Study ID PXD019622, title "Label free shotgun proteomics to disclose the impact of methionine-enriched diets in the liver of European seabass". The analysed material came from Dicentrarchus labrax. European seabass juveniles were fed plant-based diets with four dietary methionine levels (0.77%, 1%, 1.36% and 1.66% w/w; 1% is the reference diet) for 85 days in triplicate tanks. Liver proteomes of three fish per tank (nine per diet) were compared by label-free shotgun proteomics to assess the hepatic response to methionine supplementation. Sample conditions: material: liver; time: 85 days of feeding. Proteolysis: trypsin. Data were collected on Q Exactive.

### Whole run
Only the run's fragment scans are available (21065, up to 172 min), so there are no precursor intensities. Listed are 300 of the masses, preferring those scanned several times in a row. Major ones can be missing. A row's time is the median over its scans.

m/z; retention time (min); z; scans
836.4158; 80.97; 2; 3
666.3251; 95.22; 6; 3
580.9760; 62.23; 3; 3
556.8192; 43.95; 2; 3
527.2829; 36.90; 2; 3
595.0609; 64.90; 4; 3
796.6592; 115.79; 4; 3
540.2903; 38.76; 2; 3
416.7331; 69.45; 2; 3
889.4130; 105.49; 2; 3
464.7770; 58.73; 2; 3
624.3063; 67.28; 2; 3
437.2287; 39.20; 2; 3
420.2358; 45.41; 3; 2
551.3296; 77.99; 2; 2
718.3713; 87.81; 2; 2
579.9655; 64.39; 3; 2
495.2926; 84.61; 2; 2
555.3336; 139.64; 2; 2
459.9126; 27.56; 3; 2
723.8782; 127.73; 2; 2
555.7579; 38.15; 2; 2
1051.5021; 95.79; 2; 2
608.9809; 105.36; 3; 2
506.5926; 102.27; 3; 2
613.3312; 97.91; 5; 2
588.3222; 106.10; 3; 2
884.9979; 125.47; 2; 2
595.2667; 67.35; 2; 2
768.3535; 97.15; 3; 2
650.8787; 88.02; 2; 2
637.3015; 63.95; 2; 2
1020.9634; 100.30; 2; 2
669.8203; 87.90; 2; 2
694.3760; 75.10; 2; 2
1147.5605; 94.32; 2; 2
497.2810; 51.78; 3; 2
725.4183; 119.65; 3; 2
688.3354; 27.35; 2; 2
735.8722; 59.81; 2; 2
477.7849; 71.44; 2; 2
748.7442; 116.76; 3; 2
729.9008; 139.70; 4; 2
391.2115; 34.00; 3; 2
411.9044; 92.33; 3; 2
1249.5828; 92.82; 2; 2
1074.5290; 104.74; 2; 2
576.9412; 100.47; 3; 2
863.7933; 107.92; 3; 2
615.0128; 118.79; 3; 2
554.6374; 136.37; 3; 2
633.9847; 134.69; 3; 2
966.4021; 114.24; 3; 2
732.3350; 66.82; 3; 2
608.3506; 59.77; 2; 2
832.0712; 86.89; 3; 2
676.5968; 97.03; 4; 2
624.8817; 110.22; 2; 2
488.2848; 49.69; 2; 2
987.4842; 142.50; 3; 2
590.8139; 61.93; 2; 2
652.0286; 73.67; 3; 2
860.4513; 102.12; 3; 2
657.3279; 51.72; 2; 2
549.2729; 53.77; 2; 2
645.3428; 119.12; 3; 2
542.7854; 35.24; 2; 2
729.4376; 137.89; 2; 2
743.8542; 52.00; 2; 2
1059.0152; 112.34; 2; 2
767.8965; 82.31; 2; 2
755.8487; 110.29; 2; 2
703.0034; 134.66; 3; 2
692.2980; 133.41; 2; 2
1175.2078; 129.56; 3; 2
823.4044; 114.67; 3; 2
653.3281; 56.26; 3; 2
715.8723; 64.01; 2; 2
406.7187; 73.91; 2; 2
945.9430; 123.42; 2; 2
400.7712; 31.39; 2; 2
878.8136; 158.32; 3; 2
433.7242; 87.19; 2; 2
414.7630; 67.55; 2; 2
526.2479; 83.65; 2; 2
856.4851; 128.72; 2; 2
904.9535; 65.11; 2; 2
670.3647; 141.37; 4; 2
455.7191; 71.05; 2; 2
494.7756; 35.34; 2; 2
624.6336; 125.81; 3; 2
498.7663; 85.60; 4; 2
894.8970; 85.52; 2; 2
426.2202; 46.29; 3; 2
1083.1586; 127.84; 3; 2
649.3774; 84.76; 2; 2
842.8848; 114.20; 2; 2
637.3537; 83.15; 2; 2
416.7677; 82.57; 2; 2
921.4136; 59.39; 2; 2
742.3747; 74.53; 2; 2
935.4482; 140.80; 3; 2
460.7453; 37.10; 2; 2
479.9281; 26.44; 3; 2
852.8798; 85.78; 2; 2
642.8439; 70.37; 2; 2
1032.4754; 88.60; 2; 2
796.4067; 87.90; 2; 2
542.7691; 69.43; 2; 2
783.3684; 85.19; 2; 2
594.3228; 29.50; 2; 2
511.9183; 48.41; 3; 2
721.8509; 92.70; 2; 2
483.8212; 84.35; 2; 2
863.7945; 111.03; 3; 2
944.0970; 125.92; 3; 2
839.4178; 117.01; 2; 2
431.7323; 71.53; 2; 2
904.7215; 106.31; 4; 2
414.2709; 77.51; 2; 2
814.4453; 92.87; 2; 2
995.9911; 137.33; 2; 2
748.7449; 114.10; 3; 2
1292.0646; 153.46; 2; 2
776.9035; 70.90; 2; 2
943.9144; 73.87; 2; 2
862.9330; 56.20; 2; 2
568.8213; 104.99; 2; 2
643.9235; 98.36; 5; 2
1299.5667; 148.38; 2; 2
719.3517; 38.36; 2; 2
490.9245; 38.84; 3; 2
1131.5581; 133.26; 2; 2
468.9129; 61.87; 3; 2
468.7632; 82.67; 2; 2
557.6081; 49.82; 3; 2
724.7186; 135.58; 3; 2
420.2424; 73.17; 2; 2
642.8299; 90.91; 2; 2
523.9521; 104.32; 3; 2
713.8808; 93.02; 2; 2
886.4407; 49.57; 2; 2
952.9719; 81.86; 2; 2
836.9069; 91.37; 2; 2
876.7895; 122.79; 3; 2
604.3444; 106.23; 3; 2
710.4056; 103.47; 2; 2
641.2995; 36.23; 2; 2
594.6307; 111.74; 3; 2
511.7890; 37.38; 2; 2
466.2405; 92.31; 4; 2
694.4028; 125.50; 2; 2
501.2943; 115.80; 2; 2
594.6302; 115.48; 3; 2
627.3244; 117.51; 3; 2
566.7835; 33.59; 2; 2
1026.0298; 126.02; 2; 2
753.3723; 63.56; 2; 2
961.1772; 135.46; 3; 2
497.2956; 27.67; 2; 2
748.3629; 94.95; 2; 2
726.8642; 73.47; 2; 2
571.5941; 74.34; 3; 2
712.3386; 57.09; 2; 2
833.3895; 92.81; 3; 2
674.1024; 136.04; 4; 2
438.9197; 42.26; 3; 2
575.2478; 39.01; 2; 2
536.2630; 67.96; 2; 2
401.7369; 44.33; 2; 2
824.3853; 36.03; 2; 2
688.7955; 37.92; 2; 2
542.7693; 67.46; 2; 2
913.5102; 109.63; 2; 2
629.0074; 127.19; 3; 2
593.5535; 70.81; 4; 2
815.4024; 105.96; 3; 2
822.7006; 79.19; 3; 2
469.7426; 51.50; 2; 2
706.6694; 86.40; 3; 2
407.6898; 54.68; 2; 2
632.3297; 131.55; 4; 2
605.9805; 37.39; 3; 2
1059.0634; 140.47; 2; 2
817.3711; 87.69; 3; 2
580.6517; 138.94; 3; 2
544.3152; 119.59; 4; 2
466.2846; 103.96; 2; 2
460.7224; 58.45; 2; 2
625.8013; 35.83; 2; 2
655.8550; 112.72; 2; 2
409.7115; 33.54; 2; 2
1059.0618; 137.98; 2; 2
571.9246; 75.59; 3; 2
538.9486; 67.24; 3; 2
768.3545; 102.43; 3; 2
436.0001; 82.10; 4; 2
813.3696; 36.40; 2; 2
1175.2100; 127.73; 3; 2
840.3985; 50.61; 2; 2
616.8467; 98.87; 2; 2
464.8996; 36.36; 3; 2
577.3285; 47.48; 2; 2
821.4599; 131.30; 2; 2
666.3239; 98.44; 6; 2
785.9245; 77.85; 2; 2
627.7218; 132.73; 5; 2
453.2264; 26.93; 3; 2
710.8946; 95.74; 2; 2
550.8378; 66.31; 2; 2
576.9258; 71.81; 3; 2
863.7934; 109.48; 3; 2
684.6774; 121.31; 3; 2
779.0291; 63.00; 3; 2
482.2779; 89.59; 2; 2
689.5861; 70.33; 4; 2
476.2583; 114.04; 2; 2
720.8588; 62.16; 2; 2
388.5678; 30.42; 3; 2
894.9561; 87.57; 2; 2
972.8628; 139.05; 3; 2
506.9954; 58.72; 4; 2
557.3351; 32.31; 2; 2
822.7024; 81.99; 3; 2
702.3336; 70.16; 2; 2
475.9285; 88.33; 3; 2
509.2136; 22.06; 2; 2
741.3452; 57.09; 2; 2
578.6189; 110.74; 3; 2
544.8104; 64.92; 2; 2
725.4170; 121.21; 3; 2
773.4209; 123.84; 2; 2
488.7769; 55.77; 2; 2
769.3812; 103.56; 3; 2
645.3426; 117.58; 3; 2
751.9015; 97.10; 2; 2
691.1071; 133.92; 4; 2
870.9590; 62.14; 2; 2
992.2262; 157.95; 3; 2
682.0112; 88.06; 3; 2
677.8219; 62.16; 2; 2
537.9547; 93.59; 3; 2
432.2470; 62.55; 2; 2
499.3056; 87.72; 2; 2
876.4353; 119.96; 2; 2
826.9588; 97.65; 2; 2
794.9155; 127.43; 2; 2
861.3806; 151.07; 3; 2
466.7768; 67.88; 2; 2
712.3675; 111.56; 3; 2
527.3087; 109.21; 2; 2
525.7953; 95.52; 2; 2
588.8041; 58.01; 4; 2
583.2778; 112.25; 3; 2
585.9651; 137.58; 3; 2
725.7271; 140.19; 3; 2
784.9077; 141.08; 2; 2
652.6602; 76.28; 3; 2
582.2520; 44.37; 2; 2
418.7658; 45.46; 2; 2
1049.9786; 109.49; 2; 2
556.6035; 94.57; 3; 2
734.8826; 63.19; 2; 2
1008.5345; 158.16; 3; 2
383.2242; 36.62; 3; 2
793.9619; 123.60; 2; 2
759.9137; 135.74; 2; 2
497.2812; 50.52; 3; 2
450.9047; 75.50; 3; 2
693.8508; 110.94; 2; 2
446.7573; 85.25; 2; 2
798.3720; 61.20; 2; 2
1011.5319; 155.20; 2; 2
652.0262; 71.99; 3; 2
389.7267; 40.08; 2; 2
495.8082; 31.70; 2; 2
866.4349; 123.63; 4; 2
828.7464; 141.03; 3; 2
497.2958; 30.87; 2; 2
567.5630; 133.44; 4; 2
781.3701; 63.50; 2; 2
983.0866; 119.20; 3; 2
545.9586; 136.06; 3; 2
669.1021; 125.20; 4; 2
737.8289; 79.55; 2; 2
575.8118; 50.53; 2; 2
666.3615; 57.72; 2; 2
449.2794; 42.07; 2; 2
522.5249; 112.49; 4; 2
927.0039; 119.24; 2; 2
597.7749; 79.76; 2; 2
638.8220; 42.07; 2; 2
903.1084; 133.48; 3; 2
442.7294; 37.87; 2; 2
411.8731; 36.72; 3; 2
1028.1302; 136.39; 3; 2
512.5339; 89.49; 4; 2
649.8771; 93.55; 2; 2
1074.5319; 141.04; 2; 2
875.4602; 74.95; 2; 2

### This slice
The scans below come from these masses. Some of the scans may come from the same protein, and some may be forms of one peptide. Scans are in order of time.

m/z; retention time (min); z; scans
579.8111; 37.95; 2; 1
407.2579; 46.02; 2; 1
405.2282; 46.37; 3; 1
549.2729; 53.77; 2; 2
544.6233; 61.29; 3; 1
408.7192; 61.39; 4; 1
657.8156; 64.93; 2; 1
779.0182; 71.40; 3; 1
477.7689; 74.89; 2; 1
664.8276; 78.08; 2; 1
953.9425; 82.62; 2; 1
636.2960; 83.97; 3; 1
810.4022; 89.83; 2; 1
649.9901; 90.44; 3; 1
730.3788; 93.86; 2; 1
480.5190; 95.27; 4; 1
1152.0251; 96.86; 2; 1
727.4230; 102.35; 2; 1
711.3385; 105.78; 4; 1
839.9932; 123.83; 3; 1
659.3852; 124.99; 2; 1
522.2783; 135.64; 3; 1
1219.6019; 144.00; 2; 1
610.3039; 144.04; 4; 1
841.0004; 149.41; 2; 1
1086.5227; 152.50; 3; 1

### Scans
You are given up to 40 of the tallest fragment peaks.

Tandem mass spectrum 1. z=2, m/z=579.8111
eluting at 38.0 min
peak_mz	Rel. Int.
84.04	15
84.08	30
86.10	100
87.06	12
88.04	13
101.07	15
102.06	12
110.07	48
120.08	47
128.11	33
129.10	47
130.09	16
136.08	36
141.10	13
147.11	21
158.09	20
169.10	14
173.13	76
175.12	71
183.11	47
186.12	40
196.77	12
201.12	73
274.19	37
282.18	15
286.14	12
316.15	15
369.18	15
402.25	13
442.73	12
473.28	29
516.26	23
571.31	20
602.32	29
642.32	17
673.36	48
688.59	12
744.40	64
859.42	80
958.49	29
Assignments: 175.12 y1 +R; 402.25 y3 +VQ; 473.28 y4 +A; 602.32 y5 +E; 673.36 y6 +A; 744.40 y7 +A; 859.42 y8 +D; 958.49 y9 +V; 201.12 b2 +VT; 158.09 y1-NH3; 183.11 b2-H2O; 282.18 b3-H2O; 173.13 a2; 286.14 internal-VDA; 316.15 internal-TVD; 84.04 immonium E-H2O; 88.04 immonium D; 101.07 immonium Q; 102.06 immonium E
Matches:
* VTVDAAEAVQR (0.99)

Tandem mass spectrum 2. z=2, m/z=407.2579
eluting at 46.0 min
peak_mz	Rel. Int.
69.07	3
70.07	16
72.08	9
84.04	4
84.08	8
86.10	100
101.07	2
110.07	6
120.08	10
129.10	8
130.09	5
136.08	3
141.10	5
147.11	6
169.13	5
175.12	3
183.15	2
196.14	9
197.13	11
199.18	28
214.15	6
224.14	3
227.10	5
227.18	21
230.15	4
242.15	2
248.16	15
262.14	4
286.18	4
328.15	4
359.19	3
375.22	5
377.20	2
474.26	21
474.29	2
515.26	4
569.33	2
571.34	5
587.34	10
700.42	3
Assignments: 147.11 y1 +K; 248.16 y2 +T; 377.20 y3 +E; 474.26 y4 +P; 587.34 y5 +L; 700.42 y6 +L; 227.18 b2 +IL; 129.10 y1-H2O; 130.09 y1-NH3; 230.15 y2-H2O; 359.19 y3-H2O; 569.33 y5-H2O; 199.18 a2; 227.10 internal-PE; 328.15 internal-PET; 70.07 immonium P; 84.04 immonium E-H2O; 84.08 immonium K-NH3; 86.10 immonium L/I
Matches:
* ILLPETK (0.99)

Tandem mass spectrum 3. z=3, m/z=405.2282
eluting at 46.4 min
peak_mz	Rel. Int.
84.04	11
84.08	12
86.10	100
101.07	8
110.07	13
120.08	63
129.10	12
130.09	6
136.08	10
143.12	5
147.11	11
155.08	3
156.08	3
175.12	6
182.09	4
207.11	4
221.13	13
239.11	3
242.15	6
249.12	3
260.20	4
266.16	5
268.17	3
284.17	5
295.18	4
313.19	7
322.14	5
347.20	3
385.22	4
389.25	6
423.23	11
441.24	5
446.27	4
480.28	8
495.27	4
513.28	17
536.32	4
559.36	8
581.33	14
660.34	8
Assignments: 147.11 y1 +K; 284.17 y2 +H; 385.22 y3 +T; 513.28 y5 +GA; 660.34 y6 +F; 313.19 b3 +QAI; 441.24 b4 +Q; 129.10 y1-H2O; 130.09 y1-NH3; 266.16 y2-H2O; 495.27 y5-H2O; 182.09 b2-H2O; 295.18 b3-H2O; 423.23 b4-H2O; 536.32 b5-H2O; 101.07 a1; 239.11 internal-TH; 242.15 internal-IQ; 84.04 immonium Q-NH3; 84.08 immonium K-NH3; 86.10 immonium L/I; 110.07 immonium H; 120.08 immonium F
Matches:
* QAIQLFGATHK (0.99)

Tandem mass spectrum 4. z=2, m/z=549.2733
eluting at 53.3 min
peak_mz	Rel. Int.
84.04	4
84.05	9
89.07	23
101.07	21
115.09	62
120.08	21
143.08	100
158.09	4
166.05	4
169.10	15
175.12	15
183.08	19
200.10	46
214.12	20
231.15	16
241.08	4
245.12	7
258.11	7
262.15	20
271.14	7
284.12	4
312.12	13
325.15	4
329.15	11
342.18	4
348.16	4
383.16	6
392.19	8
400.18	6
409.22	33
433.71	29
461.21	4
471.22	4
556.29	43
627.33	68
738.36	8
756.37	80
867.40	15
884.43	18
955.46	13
Assignments: 175.12 y1 +R; 262.15 y2 +S; 409.22 y3 +F; 556.29 y4 +F; 627.33 y5 +A; 756.37 y6 +E; 884.43 y7 +Q; 955.46 y8 +A; 143.08 b2 +AA; 214.12 b3 +A; 342.18 b4 +Q; 471.22 b5 +E; 158.09 y1-NH3; 245.12 y2-NH3; 392.19 y3-NH3; 738.36 y6-H2O; 867.40 y7-NH3; 433.71 y7-H2O++; 325.15 b4-NH3; 115.09 a2; 200.10 internal-AQ; 258.11 internal-QE; 271.14 internal-AAQ; 329.15 internal-AQE; 348.16 internal-EAF; 400.18 internal-AAQE; 84.05 immonium E-H2O; 101.07 immonium Q; 120.08 immonium F
Matches:
* AAAQEAFFSR (0.99)

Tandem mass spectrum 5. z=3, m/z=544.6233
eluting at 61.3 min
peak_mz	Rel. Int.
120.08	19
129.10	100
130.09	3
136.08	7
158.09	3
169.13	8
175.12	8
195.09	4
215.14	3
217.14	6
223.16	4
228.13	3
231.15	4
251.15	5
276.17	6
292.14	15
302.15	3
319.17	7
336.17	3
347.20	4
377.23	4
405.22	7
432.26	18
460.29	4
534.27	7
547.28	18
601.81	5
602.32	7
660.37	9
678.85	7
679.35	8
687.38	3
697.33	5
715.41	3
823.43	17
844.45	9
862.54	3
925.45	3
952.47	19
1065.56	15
Assignments: 175.12 y1 +R; 319.17 y3 +SG; 432.26 y4 +I; 547.28 y5 +D; 660.37 y6 +I; 823.43 y7 +Y; 952.47 y8 +E; 1065.56 y9 +L; 601.81 y10++ +H; 678.85 y12++ +PG; 276.17 b2 +FK; 158.09 y1-NH3; 302.15 y3-NH3; 195.09 internal-GH; 223.16 internal-HL-CO; 251.15 internal-HL; 292.14 internal-PGH; 405.22 internal-PGHL; 534.27 internal-PGHLE; 697.33 internal-PGHLEY; 120.08 immonium F; 136.08 immonium Y; 602.32 y10++ isotope; 679.35 y12++ isotope
Matches:
* FKPGHLEYIDISGR (0.98)

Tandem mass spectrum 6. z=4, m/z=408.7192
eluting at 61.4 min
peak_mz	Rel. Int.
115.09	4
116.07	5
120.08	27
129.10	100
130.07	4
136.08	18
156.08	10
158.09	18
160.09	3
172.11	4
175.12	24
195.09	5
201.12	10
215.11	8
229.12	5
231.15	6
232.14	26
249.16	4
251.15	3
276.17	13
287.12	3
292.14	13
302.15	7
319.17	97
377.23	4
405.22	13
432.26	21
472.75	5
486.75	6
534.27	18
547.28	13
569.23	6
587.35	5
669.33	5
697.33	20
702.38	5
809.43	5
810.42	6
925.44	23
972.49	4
The same neutral mass as scan 5, in a different charge state and at about the same time. Shared peaks include that scan's b2, y1, y3, y4 and y5.
Assignments: 175.12 y1 +R; 232.14 y2 +G; 319.17 y3 +S; 160.09 y3++; 432.26 y4 +I; 547.28 y5 +D; 276.17 b2 +FK; 809.43 b7; 405.22 b7++; 972.49 b8 +Y; 486.75 b8++; 158.09 y1-NH3; 215.11 y2-NH3; 302.15 y3-NH3; 195.09 internal-GH; 201.12 internal-IS; 229.12 internal-ID; 251.15 internal-HL; 292.14 internal-PGH; 534.27 internal-PGHLE; 697.33 internal-PGHLEY; 120.08 immonium F; 136.08 immonium Y
Matches:
* FKPGHLEYIDISGR (0.98)

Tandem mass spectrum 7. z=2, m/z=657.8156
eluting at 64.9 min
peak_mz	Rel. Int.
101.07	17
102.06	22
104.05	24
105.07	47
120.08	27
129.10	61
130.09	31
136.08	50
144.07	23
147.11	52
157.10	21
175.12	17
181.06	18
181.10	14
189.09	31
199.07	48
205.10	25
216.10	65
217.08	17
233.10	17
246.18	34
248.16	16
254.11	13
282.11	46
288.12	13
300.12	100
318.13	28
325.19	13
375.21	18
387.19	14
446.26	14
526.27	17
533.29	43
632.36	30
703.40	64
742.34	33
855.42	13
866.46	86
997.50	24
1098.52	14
Assignments: 147.11 y1 +K; 246.18 y2 +V; 446.26 y4 +AE; 533.29 y5 +S; 632.36 y6 +V; 703.40 y7 +A; 866.46 y8 +Y; 997.50 y9 +M; 217.08 b2 +DT; 318.13 b3 +T; 129.10 y1-H2O; 130.09 y1-NH3; 199.07 b2-H2O; 300.12 b3-H2O; 189.09 a2; 205.10 internal-TM-CO; 233.10 internal-TM; 288.12 internal-SAE; 387.19 internal-VSAE; 102.06 immonium E; 104.05 immonium M; 136.08 immonium Y
Matches:
* DTTMYAVSAEVK (0.99)

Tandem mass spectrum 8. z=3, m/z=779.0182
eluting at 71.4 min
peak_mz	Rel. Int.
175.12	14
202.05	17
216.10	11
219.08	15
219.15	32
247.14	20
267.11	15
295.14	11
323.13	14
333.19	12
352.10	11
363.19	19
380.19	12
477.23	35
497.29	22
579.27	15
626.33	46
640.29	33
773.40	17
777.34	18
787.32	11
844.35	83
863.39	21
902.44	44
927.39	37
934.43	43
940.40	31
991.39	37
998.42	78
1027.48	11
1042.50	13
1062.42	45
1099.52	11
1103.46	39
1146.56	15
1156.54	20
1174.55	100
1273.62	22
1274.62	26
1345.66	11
Assignments: 363.19 y3 +TDK; 477.23 y4 +N; 640.29 y5 +Y; 787.32 y6 +M[+15.9949]; 844.35 y7 +G; 991.39 y8 +M[+15.9949]; 1062.42 y9 +A; 247.14 b2 +FV; 497.29 b4 +IH; 626.33 b5 +E; 773.40 b6 +F; 902.44 b7 +E; 1174.55 b11; 1273.62 b12 +V; 927.39 y8-CH4SO; 998.42 y9-CH4SO; 1042.50 b9-H2O; 1099.52 b10-H2O; 1156.54 b11-H2O; 219.15 a2; 1146.56 a11; 216.10 internal-NT; 219.08 internal-AM[+15.9949]; 267.11 internal-HE; 352.10 internal-M[+15.9949]GM[+15.9949]; 380.19 internal-IHE; 1274.62 b12 isotope
Matches:
* FVIHEFEGTGGVAM[+15.9949]GM[+15.9949]YNTDK (0.99)

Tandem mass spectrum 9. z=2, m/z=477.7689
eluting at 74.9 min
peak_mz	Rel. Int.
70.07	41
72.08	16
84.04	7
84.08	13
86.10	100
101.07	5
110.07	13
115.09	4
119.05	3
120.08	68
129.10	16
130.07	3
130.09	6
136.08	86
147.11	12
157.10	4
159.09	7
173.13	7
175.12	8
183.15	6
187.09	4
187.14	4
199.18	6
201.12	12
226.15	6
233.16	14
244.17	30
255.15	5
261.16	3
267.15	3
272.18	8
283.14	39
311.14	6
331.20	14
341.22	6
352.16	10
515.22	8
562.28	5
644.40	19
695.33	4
Assignments: 147.11 y1 +K; 244.17 y2 +P; 331.20 y3 +S; 644.40 y6 +SII; 311.14 b2 +YF; 129.10 y1-H2O; 130.09 y1-NH3; 226.15 y2-H2O; 283.14 a2; 173.13 internal-SI-CO; 201.12 internal-SI; 70.07 immonium P; 84.08 immonium K-NH3; 86.10 immonium L/I; 120.08 immonium F; 136.08 immonium Y
Matches:
* YFSIISPK (0.95)

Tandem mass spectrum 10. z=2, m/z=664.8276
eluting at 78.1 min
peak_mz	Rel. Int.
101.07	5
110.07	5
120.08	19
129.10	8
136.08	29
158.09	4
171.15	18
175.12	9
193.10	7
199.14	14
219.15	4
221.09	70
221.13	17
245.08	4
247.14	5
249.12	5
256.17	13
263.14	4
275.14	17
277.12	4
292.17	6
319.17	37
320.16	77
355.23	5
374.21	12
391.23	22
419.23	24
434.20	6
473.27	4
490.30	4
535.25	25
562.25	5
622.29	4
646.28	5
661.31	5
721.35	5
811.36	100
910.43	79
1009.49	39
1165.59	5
Assignments: 175.12 y1 +R; 319.17 y3 +SG; 434.20 y4 +D; 535.25 y5 +T; 811.36 y7 +FE; 910.43 y8 +V; 1009.49 y9 +V; 1165.59 y11 +GV; 221.09 b2 +YG; 320.16 b3 +V; 419.23 b4 +V; 158.09 y1-NH3; 646.28 y6-H2O; 193.10 a2; 292.17 a3; 391.23 a4; 171.15 internal-VV-CO; 199.14 internal-VV; 219.15 internal-VF-CO; 247.14 internal-VF; 249.12 internal-FE-CO; 256.17 internal-GVV; 277.12 internal-FE; 355.23 internal-GVVV; 120.08 immonium F; 136.08 immonium Y
Matches:
* YGVVVFETDSGR (0.99)

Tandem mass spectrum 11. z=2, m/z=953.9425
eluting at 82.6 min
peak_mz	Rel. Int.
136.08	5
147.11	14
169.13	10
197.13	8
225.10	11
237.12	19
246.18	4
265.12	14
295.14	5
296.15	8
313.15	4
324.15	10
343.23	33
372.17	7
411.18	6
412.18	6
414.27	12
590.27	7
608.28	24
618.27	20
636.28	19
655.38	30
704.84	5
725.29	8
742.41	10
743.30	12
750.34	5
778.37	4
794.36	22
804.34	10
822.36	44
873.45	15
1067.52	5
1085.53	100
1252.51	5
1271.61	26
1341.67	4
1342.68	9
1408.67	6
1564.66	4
Assignments: 147.11 y1 +K; 246.18 y2 +V; 343.23 y3 +P; 414.27 y4 +A; 655.38 y7 +PGS; 742.41 y8 +S; 873.45 y9 +M; 1085.53 y11 +PD; 1271.61 y12 +W; 1408.67 y13 +H; 704.84 y13++; 265.12 b2 +TY; 412.18 b3 +F; 636.28 b5 +SH; 822.36 b6 +W; 1252.51 b10; 1564.66 b14; 1067.52 y11-H2O; 618.27 b5-H2O; 804.34 b6-H2O; 237.12 a2; 608.28 a5; 794.36 a6; 169.13 internal-PV-CO; 197.13 internal-PV; 225.10 internal-SH; 296.15 internal-HW-CO; 313.15 internal-PGSA; 324.15 internal-HW; 372.17 internal-FSH; 411.18 internal-SHW; 136.08 immonium Y
Matches:
* TYFSHWPDMSPGSAPVK (0.99)

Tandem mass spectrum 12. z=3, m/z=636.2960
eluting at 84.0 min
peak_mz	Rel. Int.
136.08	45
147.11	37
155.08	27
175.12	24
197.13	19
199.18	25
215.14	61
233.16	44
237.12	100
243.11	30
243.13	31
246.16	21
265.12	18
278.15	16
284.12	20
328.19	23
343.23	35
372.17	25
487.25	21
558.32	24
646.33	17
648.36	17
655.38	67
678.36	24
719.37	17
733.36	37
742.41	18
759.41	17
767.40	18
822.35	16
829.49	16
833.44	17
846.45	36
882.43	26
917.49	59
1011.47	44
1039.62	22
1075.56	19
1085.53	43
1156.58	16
Same neutral mass as scan 11, at another charge. The peaks in common include scan 11's b2, b6, y1, y3, y7, y8 and y11.
Assignments: 147.11 y1 +K; 343.23 y3 +PV; 558.32 y6 +GSA; 655.38 y7 +P; 328.19 y7++; 742.41 y8 +S; 1085.53 y11 +PDM; 265.12 b2 +TY; 822.35 b6; 237.12 a2; 372.17 internal-FSH; 136.08 immonium Y
Matches:
* TYFSHWPDMSPGSAPVK (0.90)

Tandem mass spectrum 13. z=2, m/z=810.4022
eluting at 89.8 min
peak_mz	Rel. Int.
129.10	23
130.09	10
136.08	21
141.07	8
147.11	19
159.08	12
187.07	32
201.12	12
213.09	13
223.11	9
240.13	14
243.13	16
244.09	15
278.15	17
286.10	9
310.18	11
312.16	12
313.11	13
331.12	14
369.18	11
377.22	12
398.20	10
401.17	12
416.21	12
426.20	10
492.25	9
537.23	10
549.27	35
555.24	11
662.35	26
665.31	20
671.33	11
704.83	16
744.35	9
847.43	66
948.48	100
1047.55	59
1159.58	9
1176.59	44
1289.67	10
Assignments: 147.11 y1 +K; 278.15 y2 +M; 377.22 y3 +V; 492.25 y4 +D; 549.27 y5 +G; 662.35 y6 +L; 847.43 y8 +GQ; 948.48 y9 +T; 1047.55 y10 +V; 1176.59 y11 +E; 1289.67 y12 +L; 187.07 b2 +GE; 244.09 b3 +G; 331.12 b4 +S; 129.10 y1-H2O; 130.09 y1-NH3; 313.11 b4-H2O; 426.20 b5-H2O; 555.24 b6-H2O; 159.08 a2; 201.12 internal-SL; 243.13 internal-LE
Matches:
* GEGSLEVTGQLGDVMK (0.99)

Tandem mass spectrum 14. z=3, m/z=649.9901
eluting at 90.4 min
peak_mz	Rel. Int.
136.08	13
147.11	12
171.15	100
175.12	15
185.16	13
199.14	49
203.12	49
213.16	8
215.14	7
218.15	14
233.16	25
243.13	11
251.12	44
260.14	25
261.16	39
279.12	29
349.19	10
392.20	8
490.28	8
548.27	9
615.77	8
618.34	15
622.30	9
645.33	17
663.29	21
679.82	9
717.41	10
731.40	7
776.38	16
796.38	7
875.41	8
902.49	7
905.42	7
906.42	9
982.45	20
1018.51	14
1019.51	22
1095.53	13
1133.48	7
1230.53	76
Assignments: 147.11 y1 +K; 218.15 y2 +A; 349.19 y3 +M; 622.30 y5 +C[+57.0215]I; 1133.48 y9; 1230.53 y10 +P; 615.77 y10++; 679.82 y11++ +K; 875.41 y14++ +LFM; 199.14 b2 +VV; 171.15 a2; 136.08 immonium Y
Matches:
* VVLFMKPTC[+57.0215]SYC[+57.0215]IMAK (0.99)
Further peaks fit a co-eluting peptide: FMLELDGTENK (2+, m/z 648.81): 279.12 b2; 392.20 b3; 548.27 y5; 663.29 y6; 776.38 y7; 905.42 y8; 1018.51 y9

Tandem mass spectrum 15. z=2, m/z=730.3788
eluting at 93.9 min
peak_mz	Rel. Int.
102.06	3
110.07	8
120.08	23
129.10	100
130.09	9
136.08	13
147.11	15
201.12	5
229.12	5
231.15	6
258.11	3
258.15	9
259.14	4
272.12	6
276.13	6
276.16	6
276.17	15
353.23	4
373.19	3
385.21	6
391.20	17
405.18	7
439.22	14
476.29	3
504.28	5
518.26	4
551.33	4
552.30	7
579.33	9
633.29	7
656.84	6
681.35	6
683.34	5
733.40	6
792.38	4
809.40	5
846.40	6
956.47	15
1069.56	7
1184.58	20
Assignments: 147.11 y1 +K; 276.16 y2 +E; 439.22 y3 +Y; 552.30 y4 +I; 681.35 y5 +E; 809.40 y6 +Q; 956.47 y7 +F; 1069.56 y8 +I; 656.84 y10++ +KD; 276.17 b2 +FK; 391.20 b3 +D; 504.28 b4 +I; 129.10 y1-H2O; 130.09 y1-NH3; 258.15 y2-H2O; 792.38 y6-NH3; 259.14 b2-NH3; 373.19 b3-H2O; 476.29 a4; 201.12 internal-DI-CO; 229.12 internal-DI; 258.11 internal-QE; 276.13 internal-FQ; 405.18 internal-FQE; 518.26 internal-IFQE; 102.06 immonium E; 120.08 immonium F; 136.08 immonium Y
Matches:
* FKDIFQEIYEK (0.99)

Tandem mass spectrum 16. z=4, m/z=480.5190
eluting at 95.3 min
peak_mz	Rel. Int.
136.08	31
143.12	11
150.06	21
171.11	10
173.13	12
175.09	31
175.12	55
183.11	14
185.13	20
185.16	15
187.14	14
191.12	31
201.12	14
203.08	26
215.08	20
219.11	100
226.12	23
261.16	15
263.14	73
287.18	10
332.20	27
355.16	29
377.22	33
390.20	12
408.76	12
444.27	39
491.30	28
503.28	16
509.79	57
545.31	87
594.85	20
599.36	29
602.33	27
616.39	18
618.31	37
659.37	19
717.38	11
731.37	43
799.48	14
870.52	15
Assignments: 175.12 y1 +R; 616.39 y5; 408.76 y7++ +TV; 444.27 y8++ +A; 509.79 y9++ +M; 545.31 y10++ +A; 594.85 y11++ +V; 659.37 y12++ +E; 377.22 b3 +KFT; 602.33 b5 +PQ; 731.37 b6 +E; 599.36 y5-NH3; 799.48 y7-NH3; 870.52 y8-NH3; 143.12 internal-VA-CO; 171.11 internal-VA; 173.13 internal-TV-CO; 175.09 internal-AM-CO; 183.11 internal-TV-H2O; 185.13 internal-AL; 201.12 internal-TV; 203.08 internal-AM; 226.12 internal-PQ; 355.16 internal-PQE
Matches:
* KFTPQEVAMATVTALRR (0.99)

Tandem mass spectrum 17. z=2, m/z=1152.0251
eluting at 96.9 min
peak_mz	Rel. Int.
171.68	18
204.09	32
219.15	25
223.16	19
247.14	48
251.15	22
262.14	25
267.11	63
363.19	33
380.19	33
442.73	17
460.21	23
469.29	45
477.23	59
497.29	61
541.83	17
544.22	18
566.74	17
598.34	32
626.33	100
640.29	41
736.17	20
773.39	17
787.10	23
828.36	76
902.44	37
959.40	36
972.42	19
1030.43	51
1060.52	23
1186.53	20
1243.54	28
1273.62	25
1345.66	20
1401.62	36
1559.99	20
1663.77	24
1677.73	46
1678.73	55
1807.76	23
Against scan 8, the neutral mass is about 32.00 Da lighter. Recurring here: scan 8's b2, b4, b5, b7, b12, y3, y4 and y5. Moved by the same mass: scan 8's y8 to 959.40, y9 to 1030.43.
Assignments: 262.14 y2 +DK; 363.19 y3 +T; 477.23 y4 +N; 640.29 y5 +Y; 828.36 y7 +GM; 959.40 y8 +M; 1030.43 y9 +A; 1186.53 y11 +GV; 1243.54 y12 +G; 1401.62 y14 +GT; 1677.73 y16 +FE; 972.42 y18++ +HE; 247.14 b2 +FV; 497.29 b4 +IH; 626.33 b5 +E; 902.44 b7 +FE; 1060.52 b9 +GT; 1273.62 b12 +GGV; 1663.77 b16; 460.21 y4-NH3; 219.15 a2; 469.29 a4; 598.34 a5; 223.16 internal-IH-CO; 251.15 internal-IH; 267.11 internal-HE; 380.19 internal-IHE; 1678.73 y16 isotope
Matches:
* FVIHEFEGTGGVAMGMYNTDK (0.99)

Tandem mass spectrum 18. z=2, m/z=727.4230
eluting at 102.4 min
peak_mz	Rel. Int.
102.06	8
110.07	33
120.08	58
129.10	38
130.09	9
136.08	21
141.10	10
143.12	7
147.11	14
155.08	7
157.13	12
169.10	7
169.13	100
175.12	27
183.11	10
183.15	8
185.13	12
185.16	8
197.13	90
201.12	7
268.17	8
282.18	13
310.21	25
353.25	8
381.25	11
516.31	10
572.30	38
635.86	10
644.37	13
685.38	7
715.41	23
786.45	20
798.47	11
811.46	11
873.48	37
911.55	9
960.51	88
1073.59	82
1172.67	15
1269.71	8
Assignments: 175.12 y1 +R; 516.31 y4 +LVE; 644.37 y5 +Q; 715.41 y6 +A; 786.45 y7 +A; 873.48 y8 +S; 960.51 y9 +S; 1073.59 y10 +L; 1172.67 y11 +V; 1269.71 y12 +P; 185.13 b2 +IA; 282.18 b3 +P; 381.25 b4 +V; 157.13 a2; 353.25 a4; 268.17 internal-APV; 310.21 internal-PVL; 102.06 immonium E
Matches:
* IAPVLSSAAQLVER (0.99)

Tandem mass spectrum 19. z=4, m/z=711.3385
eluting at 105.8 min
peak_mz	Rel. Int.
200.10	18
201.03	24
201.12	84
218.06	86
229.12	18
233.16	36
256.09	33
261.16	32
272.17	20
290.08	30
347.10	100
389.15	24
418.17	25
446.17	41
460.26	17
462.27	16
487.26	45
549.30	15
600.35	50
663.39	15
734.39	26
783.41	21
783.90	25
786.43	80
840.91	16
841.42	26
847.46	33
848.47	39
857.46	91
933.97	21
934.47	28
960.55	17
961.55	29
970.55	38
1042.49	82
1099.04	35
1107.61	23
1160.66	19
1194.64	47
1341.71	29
Assignments: 272.17 y2 +PR; 487.26 y4 +NT; 600.35 y5 +I; 786.43 y6 +W; 857.46 y7 +A; 970.55 y8 +L; 1107.61 y9 +H; 1194.64 y10 +S; 1341.71 y11 +F; 783.41 y13++ +SH; 840.91 y14++ +D; 933.97 y16++ +SV; 1042.49 y18++ +GC[+57.0215]; 1099.04 y19++ +I; 201.12 b2 +SI; 418.17 b4 +GC[+57.0215]; 218.06 internal-GC[+57.0215]; 229.12 internal-EV; 290.08 internal-C[+57.0215]E; 347.10 internal-GC[+57.0215]E; 389.15 internal-C[+57.0215]EV; 446.17 internal-GC[+57.0215]EV; 783.90 y13++ isotope; 841.42 y14++ isotope; 934.47 y16++ isotope
Matches:
* SIGC[+57.0215]EVIGC[+57.0215]SVDSHFSHLAWINTPR (0.99)
Further peaks fit a co-eluting peptide: IFAQIISVC[+57.0215]VAAK (2+, m/z 710.40): 261.16 b2; 460.26 b4; 734.39 y7; 847.46 y8; 960.55 y9

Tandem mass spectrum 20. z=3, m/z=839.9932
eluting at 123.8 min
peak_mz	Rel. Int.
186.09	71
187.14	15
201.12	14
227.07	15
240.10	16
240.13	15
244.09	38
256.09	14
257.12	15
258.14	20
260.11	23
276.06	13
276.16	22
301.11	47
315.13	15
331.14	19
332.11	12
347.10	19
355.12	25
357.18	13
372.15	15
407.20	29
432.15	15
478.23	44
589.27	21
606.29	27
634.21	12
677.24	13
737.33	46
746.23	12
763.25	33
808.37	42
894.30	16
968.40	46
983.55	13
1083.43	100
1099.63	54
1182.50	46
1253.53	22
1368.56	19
Assignments: 276.16 y2 +EK; 407.20 y3 +M; 478.23 y4 +A; 606.29 y5 +Q; 737.33 y6 +M; 808.37 y7 +A; 968.40 y8 +C[+57.0215]; 1083.43 y9 +D; 1182.50 y10 +V; 1253.53 y11 +A; 1368.56 y12 +D; 186.09 b2 +NA; 301.11 b3 +D; 432.15 b4 +M; 634.21 b6 +SD; 763.25 b7 +E; 894.30 b8 +M; 258.14 y2-H2O; 589.27 y5-NH3; 746.23 b7-NH3; 244.09 internal-QD; 257.12 internal-QQ; 260.11 internal-MQ; 276.06 internal-DC[+57.0215]; 315.13 internal-QDA; 331.14 internal-AMQ; 332.11 internal-SDE; 347.10 internal-DC[+57.0215]A; 372.15 internal-QQD
Matches:
* NADMSDEMQQDAVDC[+57.0215]AMQAMEK (0.99)

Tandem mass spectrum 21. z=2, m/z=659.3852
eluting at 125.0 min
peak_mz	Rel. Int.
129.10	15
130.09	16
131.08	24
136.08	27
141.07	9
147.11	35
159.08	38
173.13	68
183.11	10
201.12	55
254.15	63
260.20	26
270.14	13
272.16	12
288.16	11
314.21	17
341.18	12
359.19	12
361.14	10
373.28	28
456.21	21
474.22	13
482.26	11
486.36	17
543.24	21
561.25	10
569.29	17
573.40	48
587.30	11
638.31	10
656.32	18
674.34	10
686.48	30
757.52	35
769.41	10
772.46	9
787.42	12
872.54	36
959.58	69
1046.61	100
Assignments: 147.11 y1 +K; 260.20 y2 +I; 373.28 y3 +L; 486.36 y4 +L; 573.40 y5 +S; 686.48 y6 +L; 757.52 y7 +A; 872.54 y8 +D; 959.58 y9 +S; 1046.61 y10 +S; 159.08 b2 +AS; 272.16 b3 +L; 359.19 b4 +S; 561.25 b6 +SD; 129.10 y1-H2O; 130.09 y1-NH3; 141.07 b2-H2O; 254.15 b3-H2O; 341.18 b4-H2O; 543.24 b6-H2O; 131.08 a2; 173.13 internal-SL-CO; 183.11 internal-SL-H2O; 201.12 internal-SL; 270.14 internal-SLS-H2O; 288.16 internal-SLS; 314.21 internal-LSL; 361.14 internal-SSDA
Matches:
* ASLSSDALSLLIK (0.99)

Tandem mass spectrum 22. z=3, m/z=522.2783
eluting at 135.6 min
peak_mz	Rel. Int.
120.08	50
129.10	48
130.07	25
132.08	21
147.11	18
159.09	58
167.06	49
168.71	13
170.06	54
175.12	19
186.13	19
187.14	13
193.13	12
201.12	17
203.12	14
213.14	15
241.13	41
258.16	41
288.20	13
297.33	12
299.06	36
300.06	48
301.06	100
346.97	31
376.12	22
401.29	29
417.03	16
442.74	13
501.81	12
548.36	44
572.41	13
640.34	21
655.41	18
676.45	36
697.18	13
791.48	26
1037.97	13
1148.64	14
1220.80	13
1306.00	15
Assignments: 175.12 y1 +R; 288.20 y2 +L; 401.29 y3 +I; 548.36 y4 +F; 676.45 y5 +K; 791.48 y6 +D; 1148.64 y9 +EDL; 640.34 y10++ +M; 258.16 a2; 376.12 internal-MED; 120.08 immonium F; 159.09 immonium W
Matches:
* WVMEDLDKFILR (0.99)

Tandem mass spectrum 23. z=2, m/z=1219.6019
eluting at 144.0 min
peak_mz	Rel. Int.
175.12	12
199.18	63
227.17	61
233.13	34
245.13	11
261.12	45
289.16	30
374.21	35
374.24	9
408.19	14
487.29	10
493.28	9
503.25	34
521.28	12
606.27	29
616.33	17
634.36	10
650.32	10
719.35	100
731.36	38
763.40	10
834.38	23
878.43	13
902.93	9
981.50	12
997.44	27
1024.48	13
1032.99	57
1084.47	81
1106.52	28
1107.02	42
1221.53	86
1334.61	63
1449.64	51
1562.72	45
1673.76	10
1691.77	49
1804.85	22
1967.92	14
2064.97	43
Assignments: 175.12 y1 +R; 289.16 y2 +N; 606.27 y5 +GME; 719.35 y6 +L; 834.38 y7 +D; 997.44 y8 +Y; 1084.47 y9 +S; 1221.53 y10 +H; 1334.61 y11 +L; 1449.64 y12 +D; 1562.72 y13 +L; 1691.77 y14 +E; 1804.85 y15 +L; 902.93 y15++; 1967.92 y16 +Y; 2064.97 y17 +P; 1032.99 y17++; 1106.52 y18++ +F; 227.17 b2 +LI; 374.24 b3 +F; 634.36 b5 +PY; 1673.76 y14-H2O; 1024.48 y17-NH3++; 199.18 a2; 233.13 internal-PY-CO; 245.13 internal-FP; 261.12 internal-PY; 374.21 internal-PYL; 408.19 internal-FPY; 503.25 internal-PYLE; 521.28 internal-IFPY; 616.33 internal-PYLEL; 731.36 internal-PYLELD; 1107.02 y18++ isotope
Matches:
* LIFPYLELDLHSYDLGMENR (0.99)

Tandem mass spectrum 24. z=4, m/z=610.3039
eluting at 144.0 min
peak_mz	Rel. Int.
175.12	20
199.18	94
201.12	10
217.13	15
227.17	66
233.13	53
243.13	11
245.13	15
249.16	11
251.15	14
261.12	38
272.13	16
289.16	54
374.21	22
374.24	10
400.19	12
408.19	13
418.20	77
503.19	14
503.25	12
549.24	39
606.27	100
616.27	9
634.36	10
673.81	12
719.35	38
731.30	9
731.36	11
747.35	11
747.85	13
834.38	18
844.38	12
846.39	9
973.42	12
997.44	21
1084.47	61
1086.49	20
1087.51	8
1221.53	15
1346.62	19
The same neutral mass as scan 23, in a different charge state and at about the same time. Shared peaks include that scan's y1, y2, y5, y6, y7, y8, y9 and y10.
Assignments: 175.12 y1 +R; 289.16 y2 +N; 418.20 y3 +E; 549.24 y4 +M; 606.27 y5 +G; 719.35 y6 +L; 834.38 y7 +D; 997.44 y8 +Y; 1084.47 y9 +S; 1221.53 y10 +H; 846.39 y14++; 227.17 b2 +LI; 374.24 b3 +F; 634.36 b5 +PY; 272.13 y2-NH3; 400.19 y3-H2O; 199.18 a2; 217.13 internal-FP-CO; 233.13 internal-PY-CO; 243.13 internal-LE; 245.13 internal-FP; 251.15 internal-LH; 261.12 internal-PY; 374.21 internal-PYL; 408.19 internal-FPY; 503.19 internal-HSYD; 503.25 internal-PYLE; 731.36 internal-PYLELD
Matches:
* LIFPYLELDLHSYDLGMENR (0.90)

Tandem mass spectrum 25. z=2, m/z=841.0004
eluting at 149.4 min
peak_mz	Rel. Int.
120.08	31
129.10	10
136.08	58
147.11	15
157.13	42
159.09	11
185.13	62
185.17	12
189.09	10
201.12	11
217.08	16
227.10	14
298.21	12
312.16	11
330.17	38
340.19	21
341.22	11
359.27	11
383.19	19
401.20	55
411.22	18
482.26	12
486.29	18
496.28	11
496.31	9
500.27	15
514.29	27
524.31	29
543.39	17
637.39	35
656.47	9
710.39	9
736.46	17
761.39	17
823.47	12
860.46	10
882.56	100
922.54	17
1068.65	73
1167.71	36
Assignments: 147.11 y1 +K; 359.27 y3 +LV; 543.39 y5 +AL; 656.47 y6 +I; 882.56 y8 +PE; 1068.65 y9 +W; 1167.71 y10 +V; 185.13 b2 +AL; 401.20 b4 +TD; 514.29 b5 +I; 129.10 y1-H2O; 383.19 b4-H2O; 496.28 b5-H2O; 157.13 a2; 486.29 a5; 189.09 internal-TD-CO; 217.08 internal-TD; 227.10 internal-PE; 298.21 internal-IAL; 312.16 internal-LTD-H2O; 330.17 internal-LTD; 340.19 internal-PEI; 411.22 internal-PEIA; 524.31 internal-PEIAL; 637.39 internal-PEIALL; 159.09 immonium W
Matches:
* ALTDIVWPEIALLVK (0.99)

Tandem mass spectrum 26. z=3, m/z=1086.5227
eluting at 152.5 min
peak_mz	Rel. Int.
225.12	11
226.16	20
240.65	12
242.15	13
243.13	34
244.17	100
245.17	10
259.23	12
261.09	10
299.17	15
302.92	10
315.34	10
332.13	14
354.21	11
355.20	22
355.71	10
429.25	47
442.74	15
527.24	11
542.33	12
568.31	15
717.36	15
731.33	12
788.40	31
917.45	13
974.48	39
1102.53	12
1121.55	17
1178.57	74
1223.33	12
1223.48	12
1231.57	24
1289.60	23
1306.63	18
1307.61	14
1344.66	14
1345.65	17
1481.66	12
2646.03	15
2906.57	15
Assignments: 244.17 y2 +PK; 429.25 y4 +GQ; 542.33 y5 +I; 974.48 y8 +WMD; 1121.55 y9 +F; 1178.57 y10 +G; 1306.63 y11 +Q; 243.13 b2 +EI; 717.36 b6; 788.40 b7 +A; 917.45 b8 +E; 1231.57 b11 +EGQ; 1344.66 b12 +L; 226.16 y2-H2O; 354.21 y3-H2O; 355.20 y3-NH3; 1289.60 y11-NH3; 225.12 b2-H2O; 568.31 b5-H2O; 242.15 internal-QL; 261.09 internal-ME; 299.17 internal-GQL; 332.13 internal-MAE; 1345.65 b12 isotope
Matches:
* EIFPVMAEEGQLYAMELQGFWMDIGQPK (0.90)

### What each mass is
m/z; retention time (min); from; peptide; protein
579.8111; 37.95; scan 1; VTVDAAEAVQR; idh1
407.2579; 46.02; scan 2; ILLPETK; cant1a
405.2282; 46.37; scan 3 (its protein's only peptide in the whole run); QAIQLFGATHK; S100/CaBP-9k-type calcium binding subdomain domain-containing protein (A0A8P4KE82) (rests on one peptide)
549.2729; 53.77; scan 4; AAAQEAFFSR; aldob
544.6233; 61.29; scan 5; FKPGHLEYIDISGR; GLRX1
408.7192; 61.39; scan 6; FKPGHLEYIDISGR; GLRX1
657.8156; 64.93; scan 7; DTTMYAVSAEVK; Mitochondrial-processing peptidase subunit alpha (A0A8P4GHV4)
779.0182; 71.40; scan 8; FVIHEFEGTGGVAM[+15.9949]GM[+15.9949]YNTDK; idh1
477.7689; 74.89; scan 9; YFSIISPK; cunh1orf50
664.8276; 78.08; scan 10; YGVVVFETDSGR; gmppb
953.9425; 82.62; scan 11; TYFSHWPDMSPGSAPVK; LA-Hbalpha1 (A0A1L6UZZ9)
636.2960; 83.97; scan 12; TYFSHWPDMSPGSAPVK; LA-Hbalpha1 (A0A1L6UZZ9)
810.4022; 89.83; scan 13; GEGSLEVTGQLGDVMK; LONP1
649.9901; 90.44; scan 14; VVLFMKPTC[+57.0215]SYC[+57.0215]IMAK; GLRX1
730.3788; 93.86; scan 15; FKDIFQEIYEK; idh1
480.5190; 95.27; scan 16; KFTPQEVAMATVTALRR; aldob
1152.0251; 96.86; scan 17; FVIHEFEGTGGVAMGMYNTDK; idh1
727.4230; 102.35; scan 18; IAPVLSSAAQLVER; COASY
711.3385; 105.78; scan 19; SIGC[+57.0215]EVIGC[+57.0215]SVDSHFSHLAWINTPR; Peroxiredoxin-1 (A0A8C4GTT2)
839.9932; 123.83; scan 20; NADMSDEMQQDAVDC[+57.0215]AMQAMEK; dynll2b
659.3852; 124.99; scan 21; ASLSSDALSLLIK; LONP1
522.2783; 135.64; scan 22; WVMEDLDKFILR; nt5dc2
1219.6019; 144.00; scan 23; LIFPYLELDLHSYDLGMENR; idh1
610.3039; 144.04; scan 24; LIFPYLELDLHSYDLGMENR; idh1
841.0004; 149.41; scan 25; ALTDIVWPEIALLVK; COASY
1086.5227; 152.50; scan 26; EIFPVMAEEGQLYAMELQGFWMDIGQPK; gmppb

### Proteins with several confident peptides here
- Scans 1, 8, 15, 17, 23 and 24: 4 peptides of Isocitrate dehydrogenase [NADP] (idh1, A0A8C4IYQ0). These scans cover residues 47-66, 73-83, 183-203 and 239-249 of its 431 residues.
- Scans 4 and 16: 2 peptides of Fructose-bisphosphate aldolase (aldob, A0A8C4EGH7). These scans cover residues 291-307 and 370-379 of its 412 residues.
- Scans 5, 6 and 14: 2 peptides of Glutaredoxin-1 (GLRX1, E6ZG15). These scans cover residues 15-30 and 38-51 of its 105 residues.
- Scans 10 and 26: 2 peptides of mannose-1-phosphate guanylyltransferase (gmppb, A0A8C4GGE3). These scans cover residues 146-157 and 198-225 of its 362 residues.
- Scans 13 and 21: 2 peptides of Lon protease homolog, mitochondrial (LONP1, A0A8P4G4S7). These scans cover residues 743-755 and 849-864 of its 1005 residues.
- Scans 18 and 25: 2 peptides of Bifunctional coenzyme A synthase (COASY, E6ZHF6). These scans cover residues 22-35 and 435-449 of its 560 residues.